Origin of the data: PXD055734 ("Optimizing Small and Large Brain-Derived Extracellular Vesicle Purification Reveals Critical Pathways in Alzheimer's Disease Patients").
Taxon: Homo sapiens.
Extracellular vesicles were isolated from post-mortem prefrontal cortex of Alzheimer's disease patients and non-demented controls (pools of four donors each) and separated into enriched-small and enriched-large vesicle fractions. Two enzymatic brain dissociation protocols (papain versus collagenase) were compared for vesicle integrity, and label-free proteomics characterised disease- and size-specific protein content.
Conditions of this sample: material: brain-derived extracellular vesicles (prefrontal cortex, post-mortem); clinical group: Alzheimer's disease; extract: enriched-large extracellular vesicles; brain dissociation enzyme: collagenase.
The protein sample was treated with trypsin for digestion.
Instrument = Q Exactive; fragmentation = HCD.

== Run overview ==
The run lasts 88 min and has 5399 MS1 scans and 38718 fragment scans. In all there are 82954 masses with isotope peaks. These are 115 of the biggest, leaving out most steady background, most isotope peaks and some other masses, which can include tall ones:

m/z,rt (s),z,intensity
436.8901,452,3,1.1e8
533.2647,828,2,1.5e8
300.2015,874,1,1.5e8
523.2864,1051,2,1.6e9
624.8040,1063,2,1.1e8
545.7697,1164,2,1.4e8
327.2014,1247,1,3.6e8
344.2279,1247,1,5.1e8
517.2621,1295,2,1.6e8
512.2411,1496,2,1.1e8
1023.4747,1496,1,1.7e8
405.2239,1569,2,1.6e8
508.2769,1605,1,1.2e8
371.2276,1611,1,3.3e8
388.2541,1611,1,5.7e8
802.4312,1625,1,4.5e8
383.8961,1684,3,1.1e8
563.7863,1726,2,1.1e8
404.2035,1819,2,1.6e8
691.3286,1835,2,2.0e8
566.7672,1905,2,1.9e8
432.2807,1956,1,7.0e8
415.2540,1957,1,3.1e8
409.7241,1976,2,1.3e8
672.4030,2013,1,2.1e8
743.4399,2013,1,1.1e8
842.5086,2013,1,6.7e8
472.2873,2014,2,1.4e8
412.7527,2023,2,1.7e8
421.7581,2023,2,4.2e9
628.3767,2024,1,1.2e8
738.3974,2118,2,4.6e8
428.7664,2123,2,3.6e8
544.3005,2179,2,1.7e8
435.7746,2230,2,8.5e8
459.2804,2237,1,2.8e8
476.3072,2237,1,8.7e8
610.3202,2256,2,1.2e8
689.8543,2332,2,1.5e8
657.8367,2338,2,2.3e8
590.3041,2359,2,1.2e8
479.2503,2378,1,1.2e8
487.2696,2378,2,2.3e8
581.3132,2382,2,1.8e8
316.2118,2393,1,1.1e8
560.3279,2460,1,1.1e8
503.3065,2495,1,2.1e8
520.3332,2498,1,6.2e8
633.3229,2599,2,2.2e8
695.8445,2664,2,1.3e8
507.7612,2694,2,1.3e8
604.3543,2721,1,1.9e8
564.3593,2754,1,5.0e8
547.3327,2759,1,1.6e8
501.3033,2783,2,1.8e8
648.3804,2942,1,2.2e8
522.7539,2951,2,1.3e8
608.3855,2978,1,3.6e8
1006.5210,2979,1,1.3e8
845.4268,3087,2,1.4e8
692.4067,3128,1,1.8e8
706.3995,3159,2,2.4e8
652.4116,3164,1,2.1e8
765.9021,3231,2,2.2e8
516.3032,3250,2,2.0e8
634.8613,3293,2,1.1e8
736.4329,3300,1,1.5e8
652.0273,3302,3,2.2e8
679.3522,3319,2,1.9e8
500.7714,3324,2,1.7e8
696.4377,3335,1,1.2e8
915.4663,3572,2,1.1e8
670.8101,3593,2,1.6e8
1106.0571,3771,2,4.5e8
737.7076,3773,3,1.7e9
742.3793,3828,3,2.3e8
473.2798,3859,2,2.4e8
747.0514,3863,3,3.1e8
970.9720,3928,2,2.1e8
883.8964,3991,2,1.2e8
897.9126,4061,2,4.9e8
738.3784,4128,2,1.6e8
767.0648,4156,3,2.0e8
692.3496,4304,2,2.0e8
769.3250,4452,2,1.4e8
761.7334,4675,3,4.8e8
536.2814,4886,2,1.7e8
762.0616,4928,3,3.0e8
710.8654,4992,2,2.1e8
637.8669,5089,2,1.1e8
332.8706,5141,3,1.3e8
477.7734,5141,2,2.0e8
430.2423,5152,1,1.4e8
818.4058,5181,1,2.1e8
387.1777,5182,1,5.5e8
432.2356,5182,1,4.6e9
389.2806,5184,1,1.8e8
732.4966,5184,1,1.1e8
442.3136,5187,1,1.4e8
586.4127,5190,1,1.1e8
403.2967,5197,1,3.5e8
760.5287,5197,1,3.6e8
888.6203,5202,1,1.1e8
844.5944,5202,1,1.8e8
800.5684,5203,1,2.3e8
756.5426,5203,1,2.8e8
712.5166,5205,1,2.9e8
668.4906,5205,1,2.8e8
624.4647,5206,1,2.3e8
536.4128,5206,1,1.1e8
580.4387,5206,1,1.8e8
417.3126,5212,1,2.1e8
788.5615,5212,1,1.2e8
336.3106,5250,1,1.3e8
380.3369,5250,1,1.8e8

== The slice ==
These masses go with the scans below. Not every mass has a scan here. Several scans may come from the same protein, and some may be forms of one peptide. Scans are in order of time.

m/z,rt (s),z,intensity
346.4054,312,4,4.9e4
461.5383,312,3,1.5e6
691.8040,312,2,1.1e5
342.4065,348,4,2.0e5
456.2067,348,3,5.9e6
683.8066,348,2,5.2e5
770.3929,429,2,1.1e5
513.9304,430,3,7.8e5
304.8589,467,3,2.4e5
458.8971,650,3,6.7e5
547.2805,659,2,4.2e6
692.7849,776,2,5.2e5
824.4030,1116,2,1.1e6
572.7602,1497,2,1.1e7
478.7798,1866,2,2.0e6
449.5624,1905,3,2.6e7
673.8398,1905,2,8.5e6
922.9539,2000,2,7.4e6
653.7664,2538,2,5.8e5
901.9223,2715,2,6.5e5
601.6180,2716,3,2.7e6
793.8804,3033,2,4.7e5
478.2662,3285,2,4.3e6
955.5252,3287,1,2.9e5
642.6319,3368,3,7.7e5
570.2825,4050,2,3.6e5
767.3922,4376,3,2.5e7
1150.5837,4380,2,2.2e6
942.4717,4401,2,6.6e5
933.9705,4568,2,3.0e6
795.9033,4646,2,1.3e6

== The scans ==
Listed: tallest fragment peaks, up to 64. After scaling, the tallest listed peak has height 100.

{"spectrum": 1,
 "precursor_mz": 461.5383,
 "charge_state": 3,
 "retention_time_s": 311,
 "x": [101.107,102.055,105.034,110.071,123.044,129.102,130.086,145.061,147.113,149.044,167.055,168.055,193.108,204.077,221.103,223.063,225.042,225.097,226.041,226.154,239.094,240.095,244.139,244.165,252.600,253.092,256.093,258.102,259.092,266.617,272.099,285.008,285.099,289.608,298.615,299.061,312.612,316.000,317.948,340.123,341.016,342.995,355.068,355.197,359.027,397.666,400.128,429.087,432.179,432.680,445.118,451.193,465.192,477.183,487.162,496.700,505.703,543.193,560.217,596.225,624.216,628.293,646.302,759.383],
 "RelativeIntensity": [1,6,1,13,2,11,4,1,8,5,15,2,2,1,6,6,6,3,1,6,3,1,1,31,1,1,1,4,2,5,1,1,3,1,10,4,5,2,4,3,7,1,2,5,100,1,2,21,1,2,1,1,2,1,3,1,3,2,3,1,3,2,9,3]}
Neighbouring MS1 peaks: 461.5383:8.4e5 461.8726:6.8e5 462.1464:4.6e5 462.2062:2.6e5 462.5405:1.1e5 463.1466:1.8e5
Fragment matches:
m/z 101.107: imm K
m/z 102.055: imm E
m/z 110.071: imm H
m/z 129.102: y1-H2O
m/z 130.086: y1-NH3
m/z 147.113: y1
m/z 221.103: b2-CH4SO
m/z 226.154: y2-H2O
m/z 244.165: y2
m/z 285.099: b2
m/z 312.612: b5²⁺
m/z 340.123: HDS internal
m/z 355.197: y3-H2O
m/z 397.666: b7²⁺
m/z 400.128: b3
m/z 432.179: b8-H2O²⁺
m/z 477.183: HDSH internal
m/z 487.162: b4
m/z 496.700: b9-H2O²⁺
m/z 505.703: b9²⁺
m/z 560.217: b5-CH4SO
m/z 596.225: a5
m/z 624.216: b5
m/z 628.293: y6-H2O
m/z 646.302: y6
m/z 759.383: y7
ID: M(ox)HDSHLGSEEPK
Confidence in the match: 0.99
Protein: Excitatory amino acid transporter 2 (SLC1A2, P43004)

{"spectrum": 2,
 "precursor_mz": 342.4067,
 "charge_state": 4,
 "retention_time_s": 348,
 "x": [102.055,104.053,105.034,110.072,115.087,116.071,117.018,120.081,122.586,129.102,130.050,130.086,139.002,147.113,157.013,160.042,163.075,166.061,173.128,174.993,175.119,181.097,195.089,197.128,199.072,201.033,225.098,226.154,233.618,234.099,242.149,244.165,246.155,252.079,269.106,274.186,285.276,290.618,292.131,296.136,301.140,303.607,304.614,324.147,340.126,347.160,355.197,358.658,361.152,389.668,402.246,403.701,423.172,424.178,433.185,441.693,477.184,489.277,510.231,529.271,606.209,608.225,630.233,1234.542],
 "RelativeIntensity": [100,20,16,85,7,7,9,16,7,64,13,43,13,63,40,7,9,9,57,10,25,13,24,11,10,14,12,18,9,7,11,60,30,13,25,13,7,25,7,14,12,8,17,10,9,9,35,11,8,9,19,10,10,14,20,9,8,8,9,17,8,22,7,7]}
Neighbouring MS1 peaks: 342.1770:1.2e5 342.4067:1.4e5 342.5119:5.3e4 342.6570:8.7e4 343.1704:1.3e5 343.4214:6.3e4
Against scan 1, the neutral mass is about 16.00 Da lighter. Recurring here: scan 1's y1 and y2. Shifted by that mass, divided by the ion's charge: that scan's b2 to 269.106, b5 to 608.225, b5²⁺ to 304.614, b7²⁺ to 389.668.
Fragment matches:
m/z 102.055: imm E
m/z 104.053: imm M
m/z 110.072: imm H
m/z 122.586: y2²⁺
m/z 129.102: y1-H2O
m/z 130.086: y1-NH3
m/z 147.113: y1
m/z 226.154: y2-H2O
m/z 244.165: y2
m/z 269.106: b2
m/z 304.614: b5²⁺
m/z 340.126: HDS internal
m/z 355.197: y3-H2O
m/z 389.668: b7²⁺
m/z 424.178: b8-H2O²⁺
m/z 433.185: b8²⁺
m/z 477.184: HDSH internal
m/z 608.225: b5
ID: MHDSHLGSEEPK
Confidence in the match: 0.99
Protein: Excitatory amino acid transporter 2 (SLC1A2, P43004)

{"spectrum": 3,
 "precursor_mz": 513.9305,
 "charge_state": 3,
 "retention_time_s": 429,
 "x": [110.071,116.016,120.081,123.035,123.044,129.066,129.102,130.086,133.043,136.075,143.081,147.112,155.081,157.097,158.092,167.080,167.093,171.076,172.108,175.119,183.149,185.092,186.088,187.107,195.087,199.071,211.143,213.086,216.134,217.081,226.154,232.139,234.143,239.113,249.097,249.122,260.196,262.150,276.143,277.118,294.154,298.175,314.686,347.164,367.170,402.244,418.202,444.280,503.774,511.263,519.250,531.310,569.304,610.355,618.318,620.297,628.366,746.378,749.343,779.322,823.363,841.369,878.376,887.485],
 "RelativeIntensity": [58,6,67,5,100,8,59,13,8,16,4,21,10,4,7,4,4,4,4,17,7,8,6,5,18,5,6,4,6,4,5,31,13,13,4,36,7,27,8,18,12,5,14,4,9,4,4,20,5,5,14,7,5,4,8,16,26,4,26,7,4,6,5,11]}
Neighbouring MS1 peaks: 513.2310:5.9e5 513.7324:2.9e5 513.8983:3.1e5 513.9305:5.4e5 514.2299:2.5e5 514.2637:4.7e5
Fragment matches:
m/z 129.102: y1-H2O
m/z 130.086: y1-NH3
m/z 147.112: y1
m/z 216.134: y2-H2O
m/z 226.154: b2
m/z 234.143: y2
m/z 314.686: y6²⁺
m/z 444.280: y4
m/z 511.263: b5
m/z 531.310: y5
m/z 610.355: y6-H2O
m/z 620.297: y13-H2O²⁺
m/z 628.366: y6
m/z 823.363: b9-H2O
m/z 841.369: b9
ID: KPGNNEGSGAPSPLSK
Confidence in the match: 0.99
Protein: Clathrin coat assembly protein AP180 (SNAP91, O60641)
Looks chimeric with: FEETTADGR/2 at m/z 513.23, with y1 175.119, y2 232.139, b2 277.118, y3 347.164, y4 418.202, y5 519.250, y7 749.343, y8 878.376

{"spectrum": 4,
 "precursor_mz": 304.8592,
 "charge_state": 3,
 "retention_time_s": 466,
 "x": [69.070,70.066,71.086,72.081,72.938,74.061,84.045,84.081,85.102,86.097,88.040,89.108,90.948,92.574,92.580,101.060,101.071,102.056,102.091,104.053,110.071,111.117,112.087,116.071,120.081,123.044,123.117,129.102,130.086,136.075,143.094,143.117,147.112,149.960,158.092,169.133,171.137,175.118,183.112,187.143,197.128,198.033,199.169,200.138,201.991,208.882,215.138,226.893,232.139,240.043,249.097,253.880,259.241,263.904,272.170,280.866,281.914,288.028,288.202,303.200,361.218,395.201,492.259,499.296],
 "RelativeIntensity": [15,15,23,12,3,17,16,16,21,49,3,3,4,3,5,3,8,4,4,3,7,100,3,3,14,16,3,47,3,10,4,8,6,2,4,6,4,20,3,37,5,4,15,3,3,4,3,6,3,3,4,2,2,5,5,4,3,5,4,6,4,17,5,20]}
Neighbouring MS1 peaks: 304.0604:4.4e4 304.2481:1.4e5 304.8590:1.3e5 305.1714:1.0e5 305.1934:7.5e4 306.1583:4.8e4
Fragment matches:
m/z 70.066: imm P
m/z 74.061: a1
m/z 84.081: imm K-NH3
m/z 86.097: imm L/I
m/z 112.087: imm R-NH3
m/z 158.092: y1-NH3
m/z 175.118: y1
m/z 187.143: a2
m/z 197.128: b2-H2O
m/z 215.138: b2
m/z 288.202: y2
m/z 361.218: b7-NH3²⁺
m/z 499.296: y4
ID: TLAKPNIR
Confidence in the match: 0.35
Protein: Trifunctional enzyme subunit beta, mitochondrial (HADHB, P55084), if the peptide is right

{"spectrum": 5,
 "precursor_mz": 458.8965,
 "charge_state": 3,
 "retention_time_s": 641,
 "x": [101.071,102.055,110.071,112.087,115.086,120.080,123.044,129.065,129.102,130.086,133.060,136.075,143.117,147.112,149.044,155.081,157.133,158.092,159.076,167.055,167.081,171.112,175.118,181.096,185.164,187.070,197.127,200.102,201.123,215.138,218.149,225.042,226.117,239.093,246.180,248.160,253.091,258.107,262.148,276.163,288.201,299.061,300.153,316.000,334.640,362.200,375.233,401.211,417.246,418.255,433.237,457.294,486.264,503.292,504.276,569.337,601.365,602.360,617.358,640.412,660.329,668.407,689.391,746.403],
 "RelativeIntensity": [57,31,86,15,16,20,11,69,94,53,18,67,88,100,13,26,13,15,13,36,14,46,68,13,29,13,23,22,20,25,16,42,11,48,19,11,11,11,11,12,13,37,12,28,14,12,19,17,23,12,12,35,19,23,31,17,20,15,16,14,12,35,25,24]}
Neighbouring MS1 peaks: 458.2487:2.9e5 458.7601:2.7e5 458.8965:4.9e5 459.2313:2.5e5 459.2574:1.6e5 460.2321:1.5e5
Fragment matches:
m/z 101.071: a1
m/z 102.055: imm E
m/z 110.071: imm H
m/z 112.087: imm R-NH3
m/z 136.075: imm Y
m/z 158.092: y1-NH3
m/z 175.118: y1
m/z 262.148: y2
m/z 334.640: b5-H2O²⁺
m/z 375.233: y3
m/z 486.264: y4-NH3
m/z 503.292: y4
m/z 602.360: y5
m/z 689.391: y6
ID: QQYEHSVQISR
Confidence in the match: 0.99
Protein: SEC14-like protein 2 (SEC14L2, O76054)
Looks chimeric with: AVELAANTK/2 at m/z 458.76, with y1 147.112, b2 171.112, y2 248.160, b3 300.153, y3 362.200, y4 433.237, y5 504.276, y6 617.358, y7 746.403

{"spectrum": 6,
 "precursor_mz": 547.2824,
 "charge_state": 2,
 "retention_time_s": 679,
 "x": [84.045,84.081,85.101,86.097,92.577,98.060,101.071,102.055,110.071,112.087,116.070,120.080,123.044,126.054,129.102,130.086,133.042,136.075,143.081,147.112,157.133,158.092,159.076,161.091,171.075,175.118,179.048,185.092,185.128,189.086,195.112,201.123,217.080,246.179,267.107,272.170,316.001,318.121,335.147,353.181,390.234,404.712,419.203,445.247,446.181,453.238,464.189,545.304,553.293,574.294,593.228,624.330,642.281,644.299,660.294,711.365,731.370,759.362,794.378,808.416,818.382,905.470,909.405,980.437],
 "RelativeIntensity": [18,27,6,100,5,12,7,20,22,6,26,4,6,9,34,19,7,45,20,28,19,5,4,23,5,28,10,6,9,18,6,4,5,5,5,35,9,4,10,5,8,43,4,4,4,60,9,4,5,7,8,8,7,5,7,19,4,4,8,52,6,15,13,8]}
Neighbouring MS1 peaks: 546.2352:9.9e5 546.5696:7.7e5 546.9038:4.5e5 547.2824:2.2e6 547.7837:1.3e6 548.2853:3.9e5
Fragment matches:
m/z 84.081: imm K-NH3
m/z 129.102: y1-H2O
m/z 130.086: y1-NH3
m/z 136.075: imm Y
m/z 147.112: y1
m/z 161.091: a2
m/z 171.075: b2-H2O
m/z 189.086: b2
m/z 246.179: y2
m/z 353.181: PPSA internal
m/z 390.234: y4
m/z 404.712: y8²⁺
m/z 453.238: y9²⁺
m/z 553.293: y5
m/z 624.330: y6
m/z 711.365: y7
m/z 808.416: y8
m/z 905.470: y9
ID: STPPSAYGSVK
Confidence in the match: 0.99
Protein: Annexin A2 (ANXA2, P07355) (or a close relative)

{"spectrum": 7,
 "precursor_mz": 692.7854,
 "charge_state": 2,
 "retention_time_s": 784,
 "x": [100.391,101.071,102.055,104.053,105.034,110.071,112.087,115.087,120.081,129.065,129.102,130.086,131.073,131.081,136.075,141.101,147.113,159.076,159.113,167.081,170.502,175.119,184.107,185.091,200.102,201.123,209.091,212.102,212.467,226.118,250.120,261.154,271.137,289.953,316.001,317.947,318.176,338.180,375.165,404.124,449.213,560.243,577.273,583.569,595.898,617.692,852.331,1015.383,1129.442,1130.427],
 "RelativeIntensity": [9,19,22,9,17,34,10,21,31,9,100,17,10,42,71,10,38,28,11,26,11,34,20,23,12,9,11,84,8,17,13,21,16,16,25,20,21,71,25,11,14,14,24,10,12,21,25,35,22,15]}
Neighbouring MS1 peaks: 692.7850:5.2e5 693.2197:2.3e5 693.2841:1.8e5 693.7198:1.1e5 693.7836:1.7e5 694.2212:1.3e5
Fragment matches:
m/z 101.071: imm Q
m/z 104.053: imm M
m/z 129.102: y1-H2O
m/z 130.086: y1-NH3
m/z 131.081: a2
m/z 136.075: imm Y
m/z 147.113: y1
m/z 159.076: b2
m/z 261.154: y2
m/z 318.176: y3
m/z 375.165: PNY internal
m/z 404.124: C(cam)DQ internal
m/z 449.213: y4
m/z 560.243: y5-NH3
m/z 577.273: y5
m/z 852.331: y7
m/z 1129.442: y9
ID: SAPNYC(cam)DQMGNK
Confidence in the match: 0.99
Protein: Serine/threonine-protein phosphatase 5 (PPP5C, P53041)

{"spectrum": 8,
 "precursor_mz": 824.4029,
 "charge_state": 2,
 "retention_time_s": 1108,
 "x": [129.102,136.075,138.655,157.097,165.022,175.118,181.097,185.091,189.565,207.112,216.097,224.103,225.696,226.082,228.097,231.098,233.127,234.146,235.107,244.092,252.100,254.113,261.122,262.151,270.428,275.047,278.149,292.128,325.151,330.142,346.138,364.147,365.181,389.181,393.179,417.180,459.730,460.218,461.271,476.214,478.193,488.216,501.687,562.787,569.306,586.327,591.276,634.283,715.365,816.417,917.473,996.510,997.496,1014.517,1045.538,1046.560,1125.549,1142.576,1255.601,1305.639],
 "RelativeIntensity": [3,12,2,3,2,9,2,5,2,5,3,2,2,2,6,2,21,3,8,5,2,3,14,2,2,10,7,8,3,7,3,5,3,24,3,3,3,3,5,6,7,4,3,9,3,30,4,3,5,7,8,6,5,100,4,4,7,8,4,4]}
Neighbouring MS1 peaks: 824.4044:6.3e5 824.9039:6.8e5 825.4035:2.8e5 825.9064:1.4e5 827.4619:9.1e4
Fragment matches:
m/z 136.075: imm Y
m/z 157.097: SP-CO internal
m/z 175.118: y1
m/z 185.091: SP internal
m/z 216.097: SQ internal
m/z 228.097: b3-H2O
m/z 231.098: TE internal
m/z 233.127: PY-CO internal
m/z 261.122: PY internal
m/z 292.128: YQ internal
m/z 325.151: b4-H2O
m/z 389.181: PYQ internal
m/z 476.214: SPYQ internal
m/z 488.216: b5-H2O
m/z 562.787: y10-H2O²⁺
m/z 569.306: y5-NH3
m/z 586.327: y5
m/z 634.283: b6
m/z 715.365: y6
m/z 816.417: y7
m/z 917.473: y8
m/z 996.510: y9-H2O
m/z 997.496: y9-NH3
m/z 1014.517: y9
m/z 1125.549: y10-NH3
m/z 1142.576: y10
m/z 1305.639: y11
ID: ASSPYQPTTEPVSQR
Confidence in the match: 0.99
Protein: CKLF-like MARVEL transmembrane domain-containing protein 4 (CMTM4, Q8IZR5)

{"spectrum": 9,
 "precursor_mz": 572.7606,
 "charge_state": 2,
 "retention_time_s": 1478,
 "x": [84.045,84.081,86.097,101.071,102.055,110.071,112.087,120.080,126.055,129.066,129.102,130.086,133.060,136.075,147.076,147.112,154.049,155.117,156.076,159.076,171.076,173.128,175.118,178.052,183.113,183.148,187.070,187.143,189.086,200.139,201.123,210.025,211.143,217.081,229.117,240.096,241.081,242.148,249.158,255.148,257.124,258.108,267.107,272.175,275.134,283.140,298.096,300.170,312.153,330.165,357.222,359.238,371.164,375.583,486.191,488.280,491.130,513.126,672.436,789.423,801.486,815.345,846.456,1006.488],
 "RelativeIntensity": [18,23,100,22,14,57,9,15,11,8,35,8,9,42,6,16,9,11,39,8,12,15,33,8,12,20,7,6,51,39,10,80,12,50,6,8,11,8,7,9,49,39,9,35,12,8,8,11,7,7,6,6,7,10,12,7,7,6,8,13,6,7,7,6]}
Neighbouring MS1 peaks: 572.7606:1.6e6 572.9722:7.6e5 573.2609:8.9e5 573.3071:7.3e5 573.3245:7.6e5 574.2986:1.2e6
Fragment matches:
m/z 84.045: imm E-H2O
m/z 86.097: imm L/I
m/z 101.071: imm Q
m/z 102.055: imm E
m/z 110.071: imm H
m/z 156.076: y1
m/z 189.086: a2
m/z 217.081: b2
m/z 267.107: y2-NH3
m/z 312.153: b3-H2O
m/z 330.165: b3
m/z 371.164: y3
m/z 486.191: y4
m/z 815.345: y7
ID: SELDTIDSQH
Confidence in the match: 0.65
Protein: Excitatory amino acid transporter 2 (SLC1A2, P43004), if the peptide is right

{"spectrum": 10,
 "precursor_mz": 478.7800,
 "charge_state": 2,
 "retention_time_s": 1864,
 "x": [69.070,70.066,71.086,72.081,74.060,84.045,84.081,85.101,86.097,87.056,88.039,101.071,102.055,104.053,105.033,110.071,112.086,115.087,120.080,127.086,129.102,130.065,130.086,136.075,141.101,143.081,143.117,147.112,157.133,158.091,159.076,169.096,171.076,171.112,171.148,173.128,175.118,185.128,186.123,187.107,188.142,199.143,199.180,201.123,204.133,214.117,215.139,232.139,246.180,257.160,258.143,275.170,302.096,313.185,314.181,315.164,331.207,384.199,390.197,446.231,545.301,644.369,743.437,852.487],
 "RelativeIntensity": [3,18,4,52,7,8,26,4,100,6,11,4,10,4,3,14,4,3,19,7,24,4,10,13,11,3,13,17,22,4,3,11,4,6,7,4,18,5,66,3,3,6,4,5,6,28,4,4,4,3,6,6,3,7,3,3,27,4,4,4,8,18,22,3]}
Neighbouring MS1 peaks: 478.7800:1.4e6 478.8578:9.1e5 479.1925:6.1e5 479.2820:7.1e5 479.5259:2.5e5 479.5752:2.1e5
Fragment matches:
m/z 72.081: imm V
m/z 87.056: a1
m/z 88.039: imm D
m/z 112.086: imm R-NH3
m/z 158.091: y1-NH3
m/z 175.118: y1
m/z 186.123: a2
m/z 214.117: b2
m/z 257.160: y2-NH3
m/z 313.185: b3
m/z 314.181: y3-NH3
m/z 331.207: y3
m/z 446.231: y4
m/z 545.301: y5
m/z 644.369: y6
m/z 743.437: y7
ID: NVVVVDGVR
Confidence in the match: 0.99
Protein: Trifunctional enzyme subunit beta, mitochondrial (HADHB, P55084)

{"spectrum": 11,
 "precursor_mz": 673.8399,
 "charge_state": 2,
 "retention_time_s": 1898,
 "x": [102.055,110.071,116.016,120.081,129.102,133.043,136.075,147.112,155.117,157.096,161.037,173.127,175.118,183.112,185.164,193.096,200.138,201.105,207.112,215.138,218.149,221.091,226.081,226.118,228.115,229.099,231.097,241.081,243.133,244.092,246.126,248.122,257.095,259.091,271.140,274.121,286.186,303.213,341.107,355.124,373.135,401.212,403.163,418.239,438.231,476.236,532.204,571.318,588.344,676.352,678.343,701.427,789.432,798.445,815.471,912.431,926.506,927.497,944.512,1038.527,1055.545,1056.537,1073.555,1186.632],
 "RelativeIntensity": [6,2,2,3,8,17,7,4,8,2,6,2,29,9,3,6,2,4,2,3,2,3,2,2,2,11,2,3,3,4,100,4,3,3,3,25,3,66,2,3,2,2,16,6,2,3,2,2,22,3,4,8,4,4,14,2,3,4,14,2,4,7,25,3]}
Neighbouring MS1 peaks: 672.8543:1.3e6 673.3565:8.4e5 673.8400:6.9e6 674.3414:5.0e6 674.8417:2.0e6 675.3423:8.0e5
Fragment matches:
m/z 102.055: imm E
m/z 133.043: a1
m/z 175.118: y1
m/z 215.138: LE-CO internal
m/z 226.081: EN-H2O internal
m/z 231.097: EE-CO internal
m/z 241.081: EE-H2O internal
m/z 243.133: LE internal
m/z 244.092: EN internal
m/z 246.126: a2
m/z 259.091: EE internal
m/z 274.121: b2
m/z 286.186: y2-NH3
m/z 303.213: y2
m/z 355.124: EEN-H2O internal
m/z 373.135: EEN internal
m/z 401.212: y3-NH3
m/z 403.163: b3
m/z 418.239: y3
m/z 532.204: b4
m/z 571.318: y5-NH3
m/z 588.344: y5
m/z 701.427: y6
m/z 798.445: y7-NH3
m/z 815.471: y7
m/z 926.506: y8-H2O
m/z 944.512: y8
m/z 1055.545: y9-H2O
m/z 1056.537: y9-NH3
m/z 1073.555: y9
m/z 1186.632: y10
ID: C(cam)LEENLGIDKR
Confidence in the match: 0.99
Protein: Excitatory amino acid transporter 2 (SLC1A2, P43004)

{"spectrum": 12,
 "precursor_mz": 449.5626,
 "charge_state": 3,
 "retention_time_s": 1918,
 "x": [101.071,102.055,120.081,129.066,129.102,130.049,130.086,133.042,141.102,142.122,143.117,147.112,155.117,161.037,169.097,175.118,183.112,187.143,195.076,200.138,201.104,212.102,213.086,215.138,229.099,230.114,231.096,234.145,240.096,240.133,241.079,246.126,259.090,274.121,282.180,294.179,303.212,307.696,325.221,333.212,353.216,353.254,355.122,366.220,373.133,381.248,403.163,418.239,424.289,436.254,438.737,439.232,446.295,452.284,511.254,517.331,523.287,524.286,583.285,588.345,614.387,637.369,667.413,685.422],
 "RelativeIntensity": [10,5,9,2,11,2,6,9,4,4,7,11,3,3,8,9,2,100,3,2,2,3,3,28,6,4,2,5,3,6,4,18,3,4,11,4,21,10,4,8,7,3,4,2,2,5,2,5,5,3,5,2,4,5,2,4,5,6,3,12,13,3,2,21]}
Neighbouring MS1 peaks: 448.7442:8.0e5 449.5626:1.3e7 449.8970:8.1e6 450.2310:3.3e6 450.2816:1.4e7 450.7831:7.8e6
The same neutral mass as scan 11, in a different charge state and at about the same time. Shared peaks include that scan's b2, b3, y1, y2, y3 and y5.
Fragment matches:
m/z 102.055: imm E
m/z 133.042: a1
m/z 175.118: y1
m/z 246.126: a2
m/z 274.121: b2
m/z 303.212: y2
m/z 403.163: b3
m/z 418.239: y3
m/z 588.345: y5
ID: C(cam)LEENLGIDKR
Confidence in the match: 0.99
Protein: Excitatory amino acid transporter 2 (SLC1A2, P43004)
Looks chimeric with: TIAPALVSK/2 at m/z 450.28, with y1 147.112, b2 215.138, y2 234.145, y3 333.212, y4 446.295, y5 517.331, y6 614.387, y7 685.422

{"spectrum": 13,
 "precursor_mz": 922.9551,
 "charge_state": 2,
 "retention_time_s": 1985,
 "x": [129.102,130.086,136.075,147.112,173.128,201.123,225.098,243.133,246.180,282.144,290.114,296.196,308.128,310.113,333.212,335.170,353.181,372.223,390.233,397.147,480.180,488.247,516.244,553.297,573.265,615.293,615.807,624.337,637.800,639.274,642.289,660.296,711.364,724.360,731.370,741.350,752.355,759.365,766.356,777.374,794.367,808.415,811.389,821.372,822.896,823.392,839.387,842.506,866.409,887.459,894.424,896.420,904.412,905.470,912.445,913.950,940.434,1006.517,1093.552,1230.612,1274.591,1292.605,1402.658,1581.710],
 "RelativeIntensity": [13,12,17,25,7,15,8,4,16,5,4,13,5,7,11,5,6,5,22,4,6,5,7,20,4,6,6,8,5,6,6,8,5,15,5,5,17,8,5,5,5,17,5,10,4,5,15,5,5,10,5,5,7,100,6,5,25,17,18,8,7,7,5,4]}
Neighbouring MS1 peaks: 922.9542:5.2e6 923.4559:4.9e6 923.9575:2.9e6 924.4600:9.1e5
Compared with scan 6, the neutral mass is about 751.35 Da heavier. The peaks in common include scan 6's y1, y2, y4, y5, y6, y7, y8 and y9. Shifted by that mass: that scan's b2 to 940.434 (b9 here).
Fragment matches:
m/z 129.102: y1-H2O
m/z 130.086: y1-NH3
m/z 136.075: imm Y
m/z 147.112: y1
m/z 173.128: a2
m/z 201.123: b2
m/z 225.098: HS internal
m/z 243.133: LE internal
m/z 246.180: y2
m/z 282.144: PPS internal
m/z 296.196: b3-H2O
m/z 310.113: GDH internal
m/z 333.212: y3
m/z 353.181: PPSA internal
m/z 372.223: y4-H2O
m/z 390.233: y4
m/z 397.147: GDHS internal
m/z 516.244: PPSAY internal
m/z 553.297: y5
m/z 573.265: PPSAYG internal
m/z 615.293: b6
m/z 615.807: y12²⁺
m/z 624.337: y6
m/z 637.800: b13-H2O²⁺
m/z 711.364: y7
m/z 724.360: a7
m/z 752.355: b7
m/z 766.356: y15²⁺
m/z 808.415: y8
m/z 811.389: a8
m/z 821.372: b8-H2O
m/z 822.896: y16²⁺
m/z 823.392: y16²⁺ iso1
m/z 839.387: b8
m/z 866.409: y17²⁺
m/z 887.459: y9-H2O
m/z 905.470: y9
m/z 912.445: a9
m/z 913.950: prec-H2O²⁺
m/z 940.434: b9
m/z 1006.517: y10
m/z 1093.552: y11
m/z 1230.612: y12
m/z 1274.591: b13-H2O
m/z 1292.605: b13
m/z 1402.658: y14
m/z 1581.710: b16-H2O
ID: LSLEGDHSTPPSAYGSVK
Confidence in the match: 0.99
Protein: Annexin A2 (ANXA2, P07355) (or a close relative)

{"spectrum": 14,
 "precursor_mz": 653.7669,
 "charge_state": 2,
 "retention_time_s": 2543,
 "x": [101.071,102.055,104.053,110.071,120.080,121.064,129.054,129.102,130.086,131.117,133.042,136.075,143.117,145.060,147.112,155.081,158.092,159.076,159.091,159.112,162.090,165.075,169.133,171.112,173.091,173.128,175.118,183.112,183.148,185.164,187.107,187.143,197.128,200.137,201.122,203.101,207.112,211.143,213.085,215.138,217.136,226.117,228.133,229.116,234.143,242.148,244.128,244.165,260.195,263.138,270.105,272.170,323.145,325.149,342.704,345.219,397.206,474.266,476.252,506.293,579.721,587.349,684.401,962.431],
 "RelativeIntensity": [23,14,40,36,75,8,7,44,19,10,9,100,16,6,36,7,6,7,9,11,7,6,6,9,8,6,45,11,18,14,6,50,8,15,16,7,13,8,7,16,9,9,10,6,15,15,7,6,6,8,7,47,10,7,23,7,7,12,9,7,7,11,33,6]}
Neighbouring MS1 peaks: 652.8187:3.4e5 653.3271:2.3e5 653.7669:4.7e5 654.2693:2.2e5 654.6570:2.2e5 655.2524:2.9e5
Fragment matches:
m/z 104.053: imm M
m/z 120.080: imm F
m/z 129.102: y1-H2O
m/z 130.086: y1-NH3
m/z 136.075: imm Y
m/z 147.112: y1
m/z 234.143: y2
m/z 397.206: y3
ID: (ac)-GDMTNSDFYSK
Confidence in the match: 0.90
Protein: Plasma membrane calcium-transporting ATPase 2 (ATP2B2, Q01814)

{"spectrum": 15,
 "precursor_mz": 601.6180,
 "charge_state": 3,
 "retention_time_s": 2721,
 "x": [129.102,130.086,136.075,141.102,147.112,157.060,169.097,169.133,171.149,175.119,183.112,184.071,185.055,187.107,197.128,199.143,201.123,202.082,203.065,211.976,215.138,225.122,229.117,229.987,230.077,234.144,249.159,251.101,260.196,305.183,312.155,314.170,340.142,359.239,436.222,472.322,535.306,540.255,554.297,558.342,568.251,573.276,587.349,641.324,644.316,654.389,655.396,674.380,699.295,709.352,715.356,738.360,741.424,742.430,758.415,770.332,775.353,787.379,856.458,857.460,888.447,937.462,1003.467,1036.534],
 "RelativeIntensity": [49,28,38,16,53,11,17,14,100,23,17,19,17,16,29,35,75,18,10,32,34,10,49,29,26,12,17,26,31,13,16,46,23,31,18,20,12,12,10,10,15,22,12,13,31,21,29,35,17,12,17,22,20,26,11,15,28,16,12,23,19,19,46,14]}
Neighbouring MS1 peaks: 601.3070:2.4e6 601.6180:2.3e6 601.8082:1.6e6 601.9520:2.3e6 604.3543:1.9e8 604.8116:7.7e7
Fragment matches:
m/z 129.102: y1-H2O
m/z 130.086: y1-NH3
m/z 136.075: imm Y
m/z 147.112: y1
m/z 202.082: a2
m/z 230.077: b2
m/z 260.196: y2
m/z 535.306: y5
m/z 715.356: y12²⁺
m/z 787.379: y14²⁺
ID: NDGSAERPYFMSSTLK
Confidence in the match: 0.90
Protein: Choline transporter-like protein 2 (SLC44A2, Q8IWA5)
Looks chimeric with: VVDLMAHMASK/2 at m/z 601.31, with b2 199.143, y2 234.144, y3 305.183, b3 314.170, y4 436.222, y5 573.276, y6 644.316, y7 775.353, y9 1003.467

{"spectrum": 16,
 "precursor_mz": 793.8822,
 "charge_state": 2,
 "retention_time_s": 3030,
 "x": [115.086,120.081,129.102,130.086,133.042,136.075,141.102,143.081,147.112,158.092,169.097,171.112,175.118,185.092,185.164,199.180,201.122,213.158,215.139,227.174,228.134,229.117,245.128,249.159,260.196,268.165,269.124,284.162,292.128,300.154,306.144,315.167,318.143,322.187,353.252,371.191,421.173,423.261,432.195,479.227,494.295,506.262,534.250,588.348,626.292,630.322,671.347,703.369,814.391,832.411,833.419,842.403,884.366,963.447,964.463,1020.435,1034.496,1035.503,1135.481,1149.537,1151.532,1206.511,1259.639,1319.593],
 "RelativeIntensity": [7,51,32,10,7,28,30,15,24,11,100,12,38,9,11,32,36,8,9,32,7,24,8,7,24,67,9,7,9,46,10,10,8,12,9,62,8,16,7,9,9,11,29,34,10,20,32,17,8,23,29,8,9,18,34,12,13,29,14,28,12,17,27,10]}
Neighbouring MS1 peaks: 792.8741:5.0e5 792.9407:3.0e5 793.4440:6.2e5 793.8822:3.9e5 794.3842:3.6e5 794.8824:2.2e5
Fragment matches:
m/z 120.081: imm F
m/z 129.102: y1-H2O
m/z 130.086: y1-NH3
m/z 133.042: imm C(cam)
m/z 136.075: imm Y
m/z 141.102: a2
m/z 147.112: y1
m/z 169.097: b2
m/z 201.122: y2-NH3
m/z 268.165: b3
m/z 300.154: IAD internal
m/z 479.227: y4
m/z 626.292: y5
m/z 1020.435: y9
m/z 1135.481: y10
m/z 1206.511: y11
m/z 1319.593: y12
ID: PAVIADSGSYFC(cam)TAK
Confidence in the match: 0.99
Protein: V-set and immunoglobulin domain-containing protein 4 (VSIG4, Q9Y279)

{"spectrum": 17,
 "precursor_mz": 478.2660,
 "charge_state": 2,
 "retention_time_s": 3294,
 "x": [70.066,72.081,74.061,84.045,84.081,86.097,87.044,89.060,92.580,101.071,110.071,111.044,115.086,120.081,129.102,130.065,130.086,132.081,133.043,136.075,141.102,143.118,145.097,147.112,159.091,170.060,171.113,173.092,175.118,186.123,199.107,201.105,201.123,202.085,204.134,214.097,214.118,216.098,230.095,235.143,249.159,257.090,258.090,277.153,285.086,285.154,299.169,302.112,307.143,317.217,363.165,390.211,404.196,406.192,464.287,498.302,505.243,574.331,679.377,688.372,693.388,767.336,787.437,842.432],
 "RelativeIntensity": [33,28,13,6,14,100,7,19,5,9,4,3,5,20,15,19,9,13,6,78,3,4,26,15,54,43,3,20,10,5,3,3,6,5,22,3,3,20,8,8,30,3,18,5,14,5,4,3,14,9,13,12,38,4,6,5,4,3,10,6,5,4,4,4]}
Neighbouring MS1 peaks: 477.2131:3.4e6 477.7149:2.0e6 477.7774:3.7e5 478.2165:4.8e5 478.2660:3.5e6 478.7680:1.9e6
Fragment matches:
m/z 84.045: imm Q-NH3
m/z 84.081: imm K-NH3
m/z 86.097: imm L/I
m/z 101.071: imm Q
m/z 120.081: imm F
m/z 129.102: y1-H2O
m/z 130.086: y1-NH3
m/z 136.075: imm Y
m/z 147.112: y1
m/z 186.123: y2-H2O
m/z 204.134: y2
m/z 249.159: a2
m/z 277.153: b2
m/z 317.217: y3
m/z 363.165: SQF internal
m/z 464.287: y4
m/z 679.377: y6
m/z 842.432: y7
ID: LYSQFLGK
Confidence in the match: 0.99
Protein: Glutathione S-transferase Mu 2 (GSTM2, P28161)

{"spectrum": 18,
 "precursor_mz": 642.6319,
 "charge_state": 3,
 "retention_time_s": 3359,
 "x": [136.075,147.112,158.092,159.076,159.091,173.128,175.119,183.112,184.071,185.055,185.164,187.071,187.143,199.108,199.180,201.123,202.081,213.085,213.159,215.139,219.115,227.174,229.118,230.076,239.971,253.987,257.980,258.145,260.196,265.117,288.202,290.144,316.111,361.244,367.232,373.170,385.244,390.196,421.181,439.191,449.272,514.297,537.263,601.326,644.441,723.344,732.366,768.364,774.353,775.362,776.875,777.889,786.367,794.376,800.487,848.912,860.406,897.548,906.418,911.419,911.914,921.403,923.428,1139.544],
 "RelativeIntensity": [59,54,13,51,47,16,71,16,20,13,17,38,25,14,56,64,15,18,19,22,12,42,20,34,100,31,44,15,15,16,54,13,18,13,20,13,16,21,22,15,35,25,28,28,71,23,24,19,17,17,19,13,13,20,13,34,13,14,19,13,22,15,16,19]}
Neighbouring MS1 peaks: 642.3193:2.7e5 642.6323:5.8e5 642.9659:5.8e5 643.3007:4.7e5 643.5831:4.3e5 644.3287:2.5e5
Fragment matches:
m/z 136.075: imm Y
m/z 158.092: y1-NH3
m/z 175.119: y1
m/z 202.081: a2
m/z 230.076: b2
m/z 288.202: y2
m/z 514.297: y4
m/z 601.326: y5
m/z 732.366: y6
m/z 768.364: y12-NH3²⁺
m/z 776.875: y12²⁺
m/z 848.912: y14²⁺
m/z 906.418: y15²⁺
m/z 1139.544: y9
ID: NDGSQERPYFMSPELR
Confidence in the match: 0.99
Protein: a variant or close relative of Choline transporter-like protein 2 (SLC44A2, Q8IWA5)

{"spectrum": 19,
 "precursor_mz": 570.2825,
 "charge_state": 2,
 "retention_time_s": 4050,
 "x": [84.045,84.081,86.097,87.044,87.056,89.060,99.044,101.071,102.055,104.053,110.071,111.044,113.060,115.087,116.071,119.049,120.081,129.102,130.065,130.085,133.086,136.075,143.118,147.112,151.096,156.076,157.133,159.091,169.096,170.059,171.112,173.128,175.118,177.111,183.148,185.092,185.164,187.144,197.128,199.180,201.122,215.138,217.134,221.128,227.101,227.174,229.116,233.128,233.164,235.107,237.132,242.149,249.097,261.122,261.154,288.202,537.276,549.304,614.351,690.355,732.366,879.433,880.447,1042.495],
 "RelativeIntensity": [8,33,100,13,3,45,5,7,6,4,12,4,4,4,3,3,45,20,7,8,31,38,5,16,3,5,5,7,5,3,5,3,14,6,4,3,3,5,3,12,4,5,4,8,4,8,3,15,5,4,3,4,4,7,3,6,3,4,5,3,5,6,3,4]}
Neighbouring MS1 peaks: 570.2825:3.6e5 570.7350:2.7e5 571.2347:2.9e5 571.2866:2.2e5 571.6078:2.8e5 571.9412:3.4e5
Against scan 18, the neutral mass is about 786.32 Da lighter. Recurring here: scan 18's y1, y2 and y6.
Fragment matches:
m/z 84.045: imm E-H2O
m/z 86.097: imm L/I
m/z 102.055: imm E
m/z 104.053: imm M
m/z 120.081: imm F
m/z 136.075: imm Y
m/z 175.118: y1
m/z 233.128: a2
m/z 261.122: b2
m/z 288.202: y2
m/z 732.366: y6
m/z 879.433: y7
m/z 1042.495: y8
ID: PYFMSPELR
Confidence in the match: 0.50
Protein: a variant or close relative of Choline transporter-like protein 2 (SLC44A2, Q8IWA5), if the peptide is right

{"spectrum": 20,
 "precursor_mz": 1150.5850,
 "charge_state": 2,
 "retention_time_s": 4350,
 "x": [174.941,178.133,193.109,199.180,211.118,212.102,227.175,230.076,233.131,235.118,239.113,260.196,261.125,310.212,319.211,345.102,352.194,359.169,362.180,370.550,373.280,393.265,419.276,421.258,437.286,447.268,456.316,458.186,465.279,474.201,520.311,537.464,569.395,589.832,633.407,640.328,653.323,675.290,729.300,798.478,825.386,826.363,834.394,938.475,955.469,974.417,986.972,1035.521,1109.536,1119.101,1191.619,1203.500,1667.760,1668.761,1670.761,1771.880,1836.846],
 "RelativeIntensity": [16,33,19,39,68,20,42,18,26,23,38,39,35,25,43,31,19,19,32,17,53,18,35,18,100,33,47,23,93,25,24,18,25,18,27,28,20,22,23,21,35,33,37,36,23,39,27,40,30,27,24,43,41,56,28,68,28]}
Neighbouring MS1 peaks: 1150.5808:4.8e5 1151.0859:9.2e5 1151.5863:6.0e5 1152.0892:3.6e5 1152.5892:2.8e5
Fragment matches:
m/z 199.180: a2
m/z 227.175: b2
m/z 260.196: y2
m/z 310.212: b3-H2O
m/z 345.102: DND internal
m/z 352.194: ITH internal
m/z 359.169: PNF internal
m/z 373.280: y3
m/z 437.286: a4
m/z 447.268: b4-H2O
m/z 456.316: y4-CH4SO
m/z 458.186: LDND internal
m/z 465.279: b4
m/z 520.311: y4
m/z 633.407: y5
m/z 653.323: b12-NH3²⁺
m/z 825.386: b15-NH3²⁺
m/z 1191.619: y10
ID: IITHPNFNGNTLDNDIM(ox)LIK as its M+1 isotope
Confidence in the match: 0.85
Protein: Trypsin (P00761, Sus scrofa), a common contaminant

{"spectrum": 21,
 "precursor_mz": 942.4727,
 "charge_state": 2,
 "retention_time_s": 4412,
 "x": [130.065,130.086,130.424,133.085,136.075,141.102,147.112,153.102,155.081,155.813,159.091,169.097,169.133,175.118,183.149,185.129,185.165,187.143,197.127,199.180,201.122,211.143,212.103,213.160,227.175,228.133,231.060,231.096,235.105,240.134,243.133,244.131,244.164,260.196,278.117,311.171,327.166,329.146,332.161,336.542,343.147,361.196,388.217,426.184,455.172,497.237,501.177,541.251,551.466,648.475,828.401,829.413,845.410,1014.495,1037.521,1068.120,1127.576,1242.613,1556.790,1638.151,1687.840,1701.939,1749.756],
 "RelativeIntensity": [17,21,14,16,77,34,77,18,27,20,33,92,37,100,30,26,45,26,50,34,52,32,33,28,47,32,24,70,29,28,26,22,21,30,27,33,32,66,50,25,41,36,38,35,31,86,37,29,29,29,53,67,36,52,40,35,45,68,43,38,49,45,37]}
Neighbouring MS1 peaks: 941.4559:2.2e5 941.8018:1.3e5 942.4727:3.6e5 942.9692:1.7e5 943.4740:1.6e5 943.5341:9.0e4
Fragment matches:
m/z 159.091: imm W
m/z 169.133: a2
m/z 175.118: y1
m/z 197.127: b2
m/z 361.196: y2
m/z 829.413: y6
m/z 1014.495: y8
m/z 1037.521: b10-H2O
m/z 1127.576: y9
m/z 1242.613: y10
ID: VPMNTVDLGQPIEEWR
Confidence in the match: 0.99
Protein: Synaptotagmin-2 (SYT2, Q8N9I0)

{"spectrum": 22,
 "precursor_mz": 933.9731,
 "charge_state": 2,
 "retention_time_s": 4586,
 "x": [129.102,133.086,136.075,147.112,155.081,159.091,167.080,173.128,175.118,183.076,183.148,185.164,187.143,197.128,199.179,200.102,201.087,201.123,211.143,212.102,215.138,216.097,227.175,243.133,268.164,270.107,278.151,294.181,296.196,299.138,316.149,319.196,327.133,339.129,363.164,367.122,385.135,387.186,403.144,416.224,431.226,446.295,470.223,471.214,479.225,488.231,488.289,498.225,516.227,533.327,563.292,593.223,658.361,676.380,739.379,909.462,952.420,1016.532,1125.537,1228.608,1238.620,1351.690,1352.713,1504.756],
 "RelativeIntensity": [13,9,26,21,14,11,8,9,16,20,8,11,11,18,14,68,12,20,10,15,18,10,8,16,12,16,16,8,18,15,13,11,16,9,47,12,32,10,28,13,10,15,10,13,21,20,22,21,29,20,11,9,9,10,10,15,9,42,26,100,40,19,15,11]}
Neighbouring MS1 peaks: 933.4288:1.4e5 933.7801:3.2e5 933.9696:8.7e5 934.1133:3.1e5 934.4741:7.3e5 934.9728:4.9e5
Fragment matches:
m/z 129.102: y1-H2O
m/z 147.112: y1
m/z 183.076: b2-H2O
m/z 201.087: b2
m/z 270.107: b3-H2O
m/z 316.149: SDI internal
m/z 385.135: b4-H2O
m/z 387.186: ASDI internal
m/z 403.144: b4
m/z 446.295: y4
m/z 488.231: a5
m/z 516.227: b5
m/z 533.327: y5
m/z 909.462: y8
m/z 1125.537: y10
m/z 1238.620: y11
ID: EASDIILTDDNFSSIVK
Confidence in the match: 0.99
Protein: Plasma membrane calcium-transporting ATPase 2 (ATP2B2, Q01814)

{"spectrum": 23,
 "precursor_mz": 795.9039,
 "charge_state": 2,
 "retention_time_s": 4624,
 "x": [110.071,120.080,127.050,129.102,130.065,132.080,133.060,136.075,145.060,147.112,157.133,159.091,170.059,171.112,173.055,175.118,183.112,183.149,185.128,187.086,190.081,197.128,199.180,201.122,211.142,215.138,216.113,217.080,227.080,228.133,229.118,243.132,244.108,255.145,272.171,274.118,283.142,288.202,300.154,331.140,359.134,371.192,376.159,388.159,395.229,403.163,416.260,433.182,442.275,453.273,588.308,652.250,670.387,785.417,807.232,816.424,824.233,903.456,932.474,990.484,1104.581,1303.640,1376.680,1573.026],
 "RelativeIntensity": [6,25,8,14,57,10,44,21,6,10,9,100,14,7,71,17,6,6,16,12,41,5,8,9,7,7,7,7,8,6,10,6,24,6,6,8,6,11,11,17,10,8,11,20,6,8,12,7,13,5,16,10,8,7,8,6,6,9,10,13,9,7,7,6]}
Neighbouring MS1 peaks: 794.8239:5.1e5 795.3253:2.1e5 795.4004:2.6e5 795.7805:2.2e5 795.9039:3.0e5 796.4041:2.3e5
Fragment matches:
m/z 120.080: imm F
m/z 175.118: y1
m/z 197.128: b2-H2O
m/z 215.138: b2
m/z 255.145: y2-NH3
m/z 272.171: y2
m/z 442.275: y4
m/z 670.387: y6
m/z 785.417: y7
m/z 932.474: y8
ID: LTSEEVFDLDGIPR
Confidence in the match: 0.90
Protein: Serine/threonine-protein phosphatase 2B catalytic subunit beta isoform (PPP3CB, P16298)

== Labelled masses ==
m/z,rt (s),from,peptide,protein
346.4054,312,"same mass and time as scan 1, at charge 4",M(ox)HDSHLGSEEPK,SLC1A2
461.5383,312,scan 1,M(ox)HDSHLGSEEPK,SLC1A2
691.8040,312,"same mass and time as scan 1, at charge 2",M(ox)HDSHLGSEEPK,SLC1A2
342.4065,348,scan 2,MHDSHLGSEEPK,SLC1A2
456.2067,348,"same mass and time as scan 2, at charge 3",MHDSHLGSEEPK,SLC1A2
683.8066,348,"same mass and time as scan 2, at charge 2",MHDSHLGSEEPK,SLC1A2
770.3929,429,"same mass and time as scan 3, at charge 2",KPGNNEGSGAPSPLSK,SNAP91
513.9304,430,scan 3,KPGNNEGSGAPSPLSK,SNAP91
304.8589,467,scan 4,TLAKPNIR (only a guess),"HADHB, if the peptide is right"
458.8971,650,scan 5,QQYEHSVQISR,SEC14L2
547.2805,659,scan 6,STPPSAYGSVK,ANXA2 (or a close relative)
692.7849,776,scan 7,SAPNYC(cam)DQMGNK,PPP5C
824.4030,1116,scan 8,ASSPYQPTTEPVSQR,CMTM4
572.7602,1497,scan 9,SELDTIDSQH (uncertain),"SLC1A2, if the peptide is right"
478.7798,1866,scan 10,NVVVVDGVR,HADHB
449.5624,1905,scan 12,C(cam)LEENLGIDKR,SLC1A2
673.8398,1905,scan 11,C(cam)LEENLGIDKR,SLC1A2
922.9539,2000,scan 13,LSLEGDHSTPPSAYGSVK,ANXA2 (or a close relative)
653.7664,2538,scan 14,(ac)-GDMTNSDFYSK,ATP2B2
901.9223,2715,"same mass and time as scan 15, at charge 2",NDGSAERPYFMSSTLK,SLC44A2
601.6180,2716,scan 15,NDGSAERPYFMSSTLK,SLC44A2
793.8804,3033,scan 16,PAVIADSGSYFC(cam)TAK,VSIG4
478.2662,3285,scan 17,LYSQFLGK,GSTM2
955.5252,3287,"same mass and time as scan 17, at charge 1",LYSQFLGK,GSTM2
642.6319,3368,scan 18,NDGSQERPYFMSPELR,a variant or close relative of SLC44A2
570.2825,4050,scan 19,PYFMSPELR (uncertain),"a variant or close relative of SLC44A2, if the peptide is right"
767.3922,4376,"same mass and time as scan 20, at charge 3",IITHPNFNGNTLDNDIM(ox)LIK as its M+1 isotope,"Trypsin (P00761) of Sus scrofa, a contaminant"
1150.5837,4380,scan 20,IITHPNFNGNTLDNDIM(ox)LIK as its M+1 isotope,"Trypsin (P00761) of Sus scrofa, a contaminant"
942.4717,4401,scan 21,VPMNTVDLGQPIEEWR,SYT2
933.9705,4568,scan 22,EASDIILTDDNFSSIVK,ATP2B2
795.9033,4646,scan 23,LTSEEVFDLDGIPR,PPP3CB

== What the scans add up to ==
- Scans 1, 2, 11 and 12: 2 peptides of Excitatory amino acid transporter 2 (SLC1A2, P43004). These scans cover residues 18-29 and 374-384 of its 574 residues. Scan 9 may belong here too.
- Scans 6 and 13: 2 peptides of Annexin A2 (ANXA2, P07355). These scans cover residues 11-28 of its 339 residues. Each could also come from a close relative.
- Scans 14 and 22: 2 peptides of Plasma membrane calcium-transporting ATPase 2 (ATP2B2, Q01814). These scans cover residues 2-12 and 847-863 of its 1243 residues.
- Scans 15 and 18: 2 peptides of Choline transporter-like protein 2 (SLC44A2, Q8IWA5) or of its close relatives. Scan 19 may belong here too.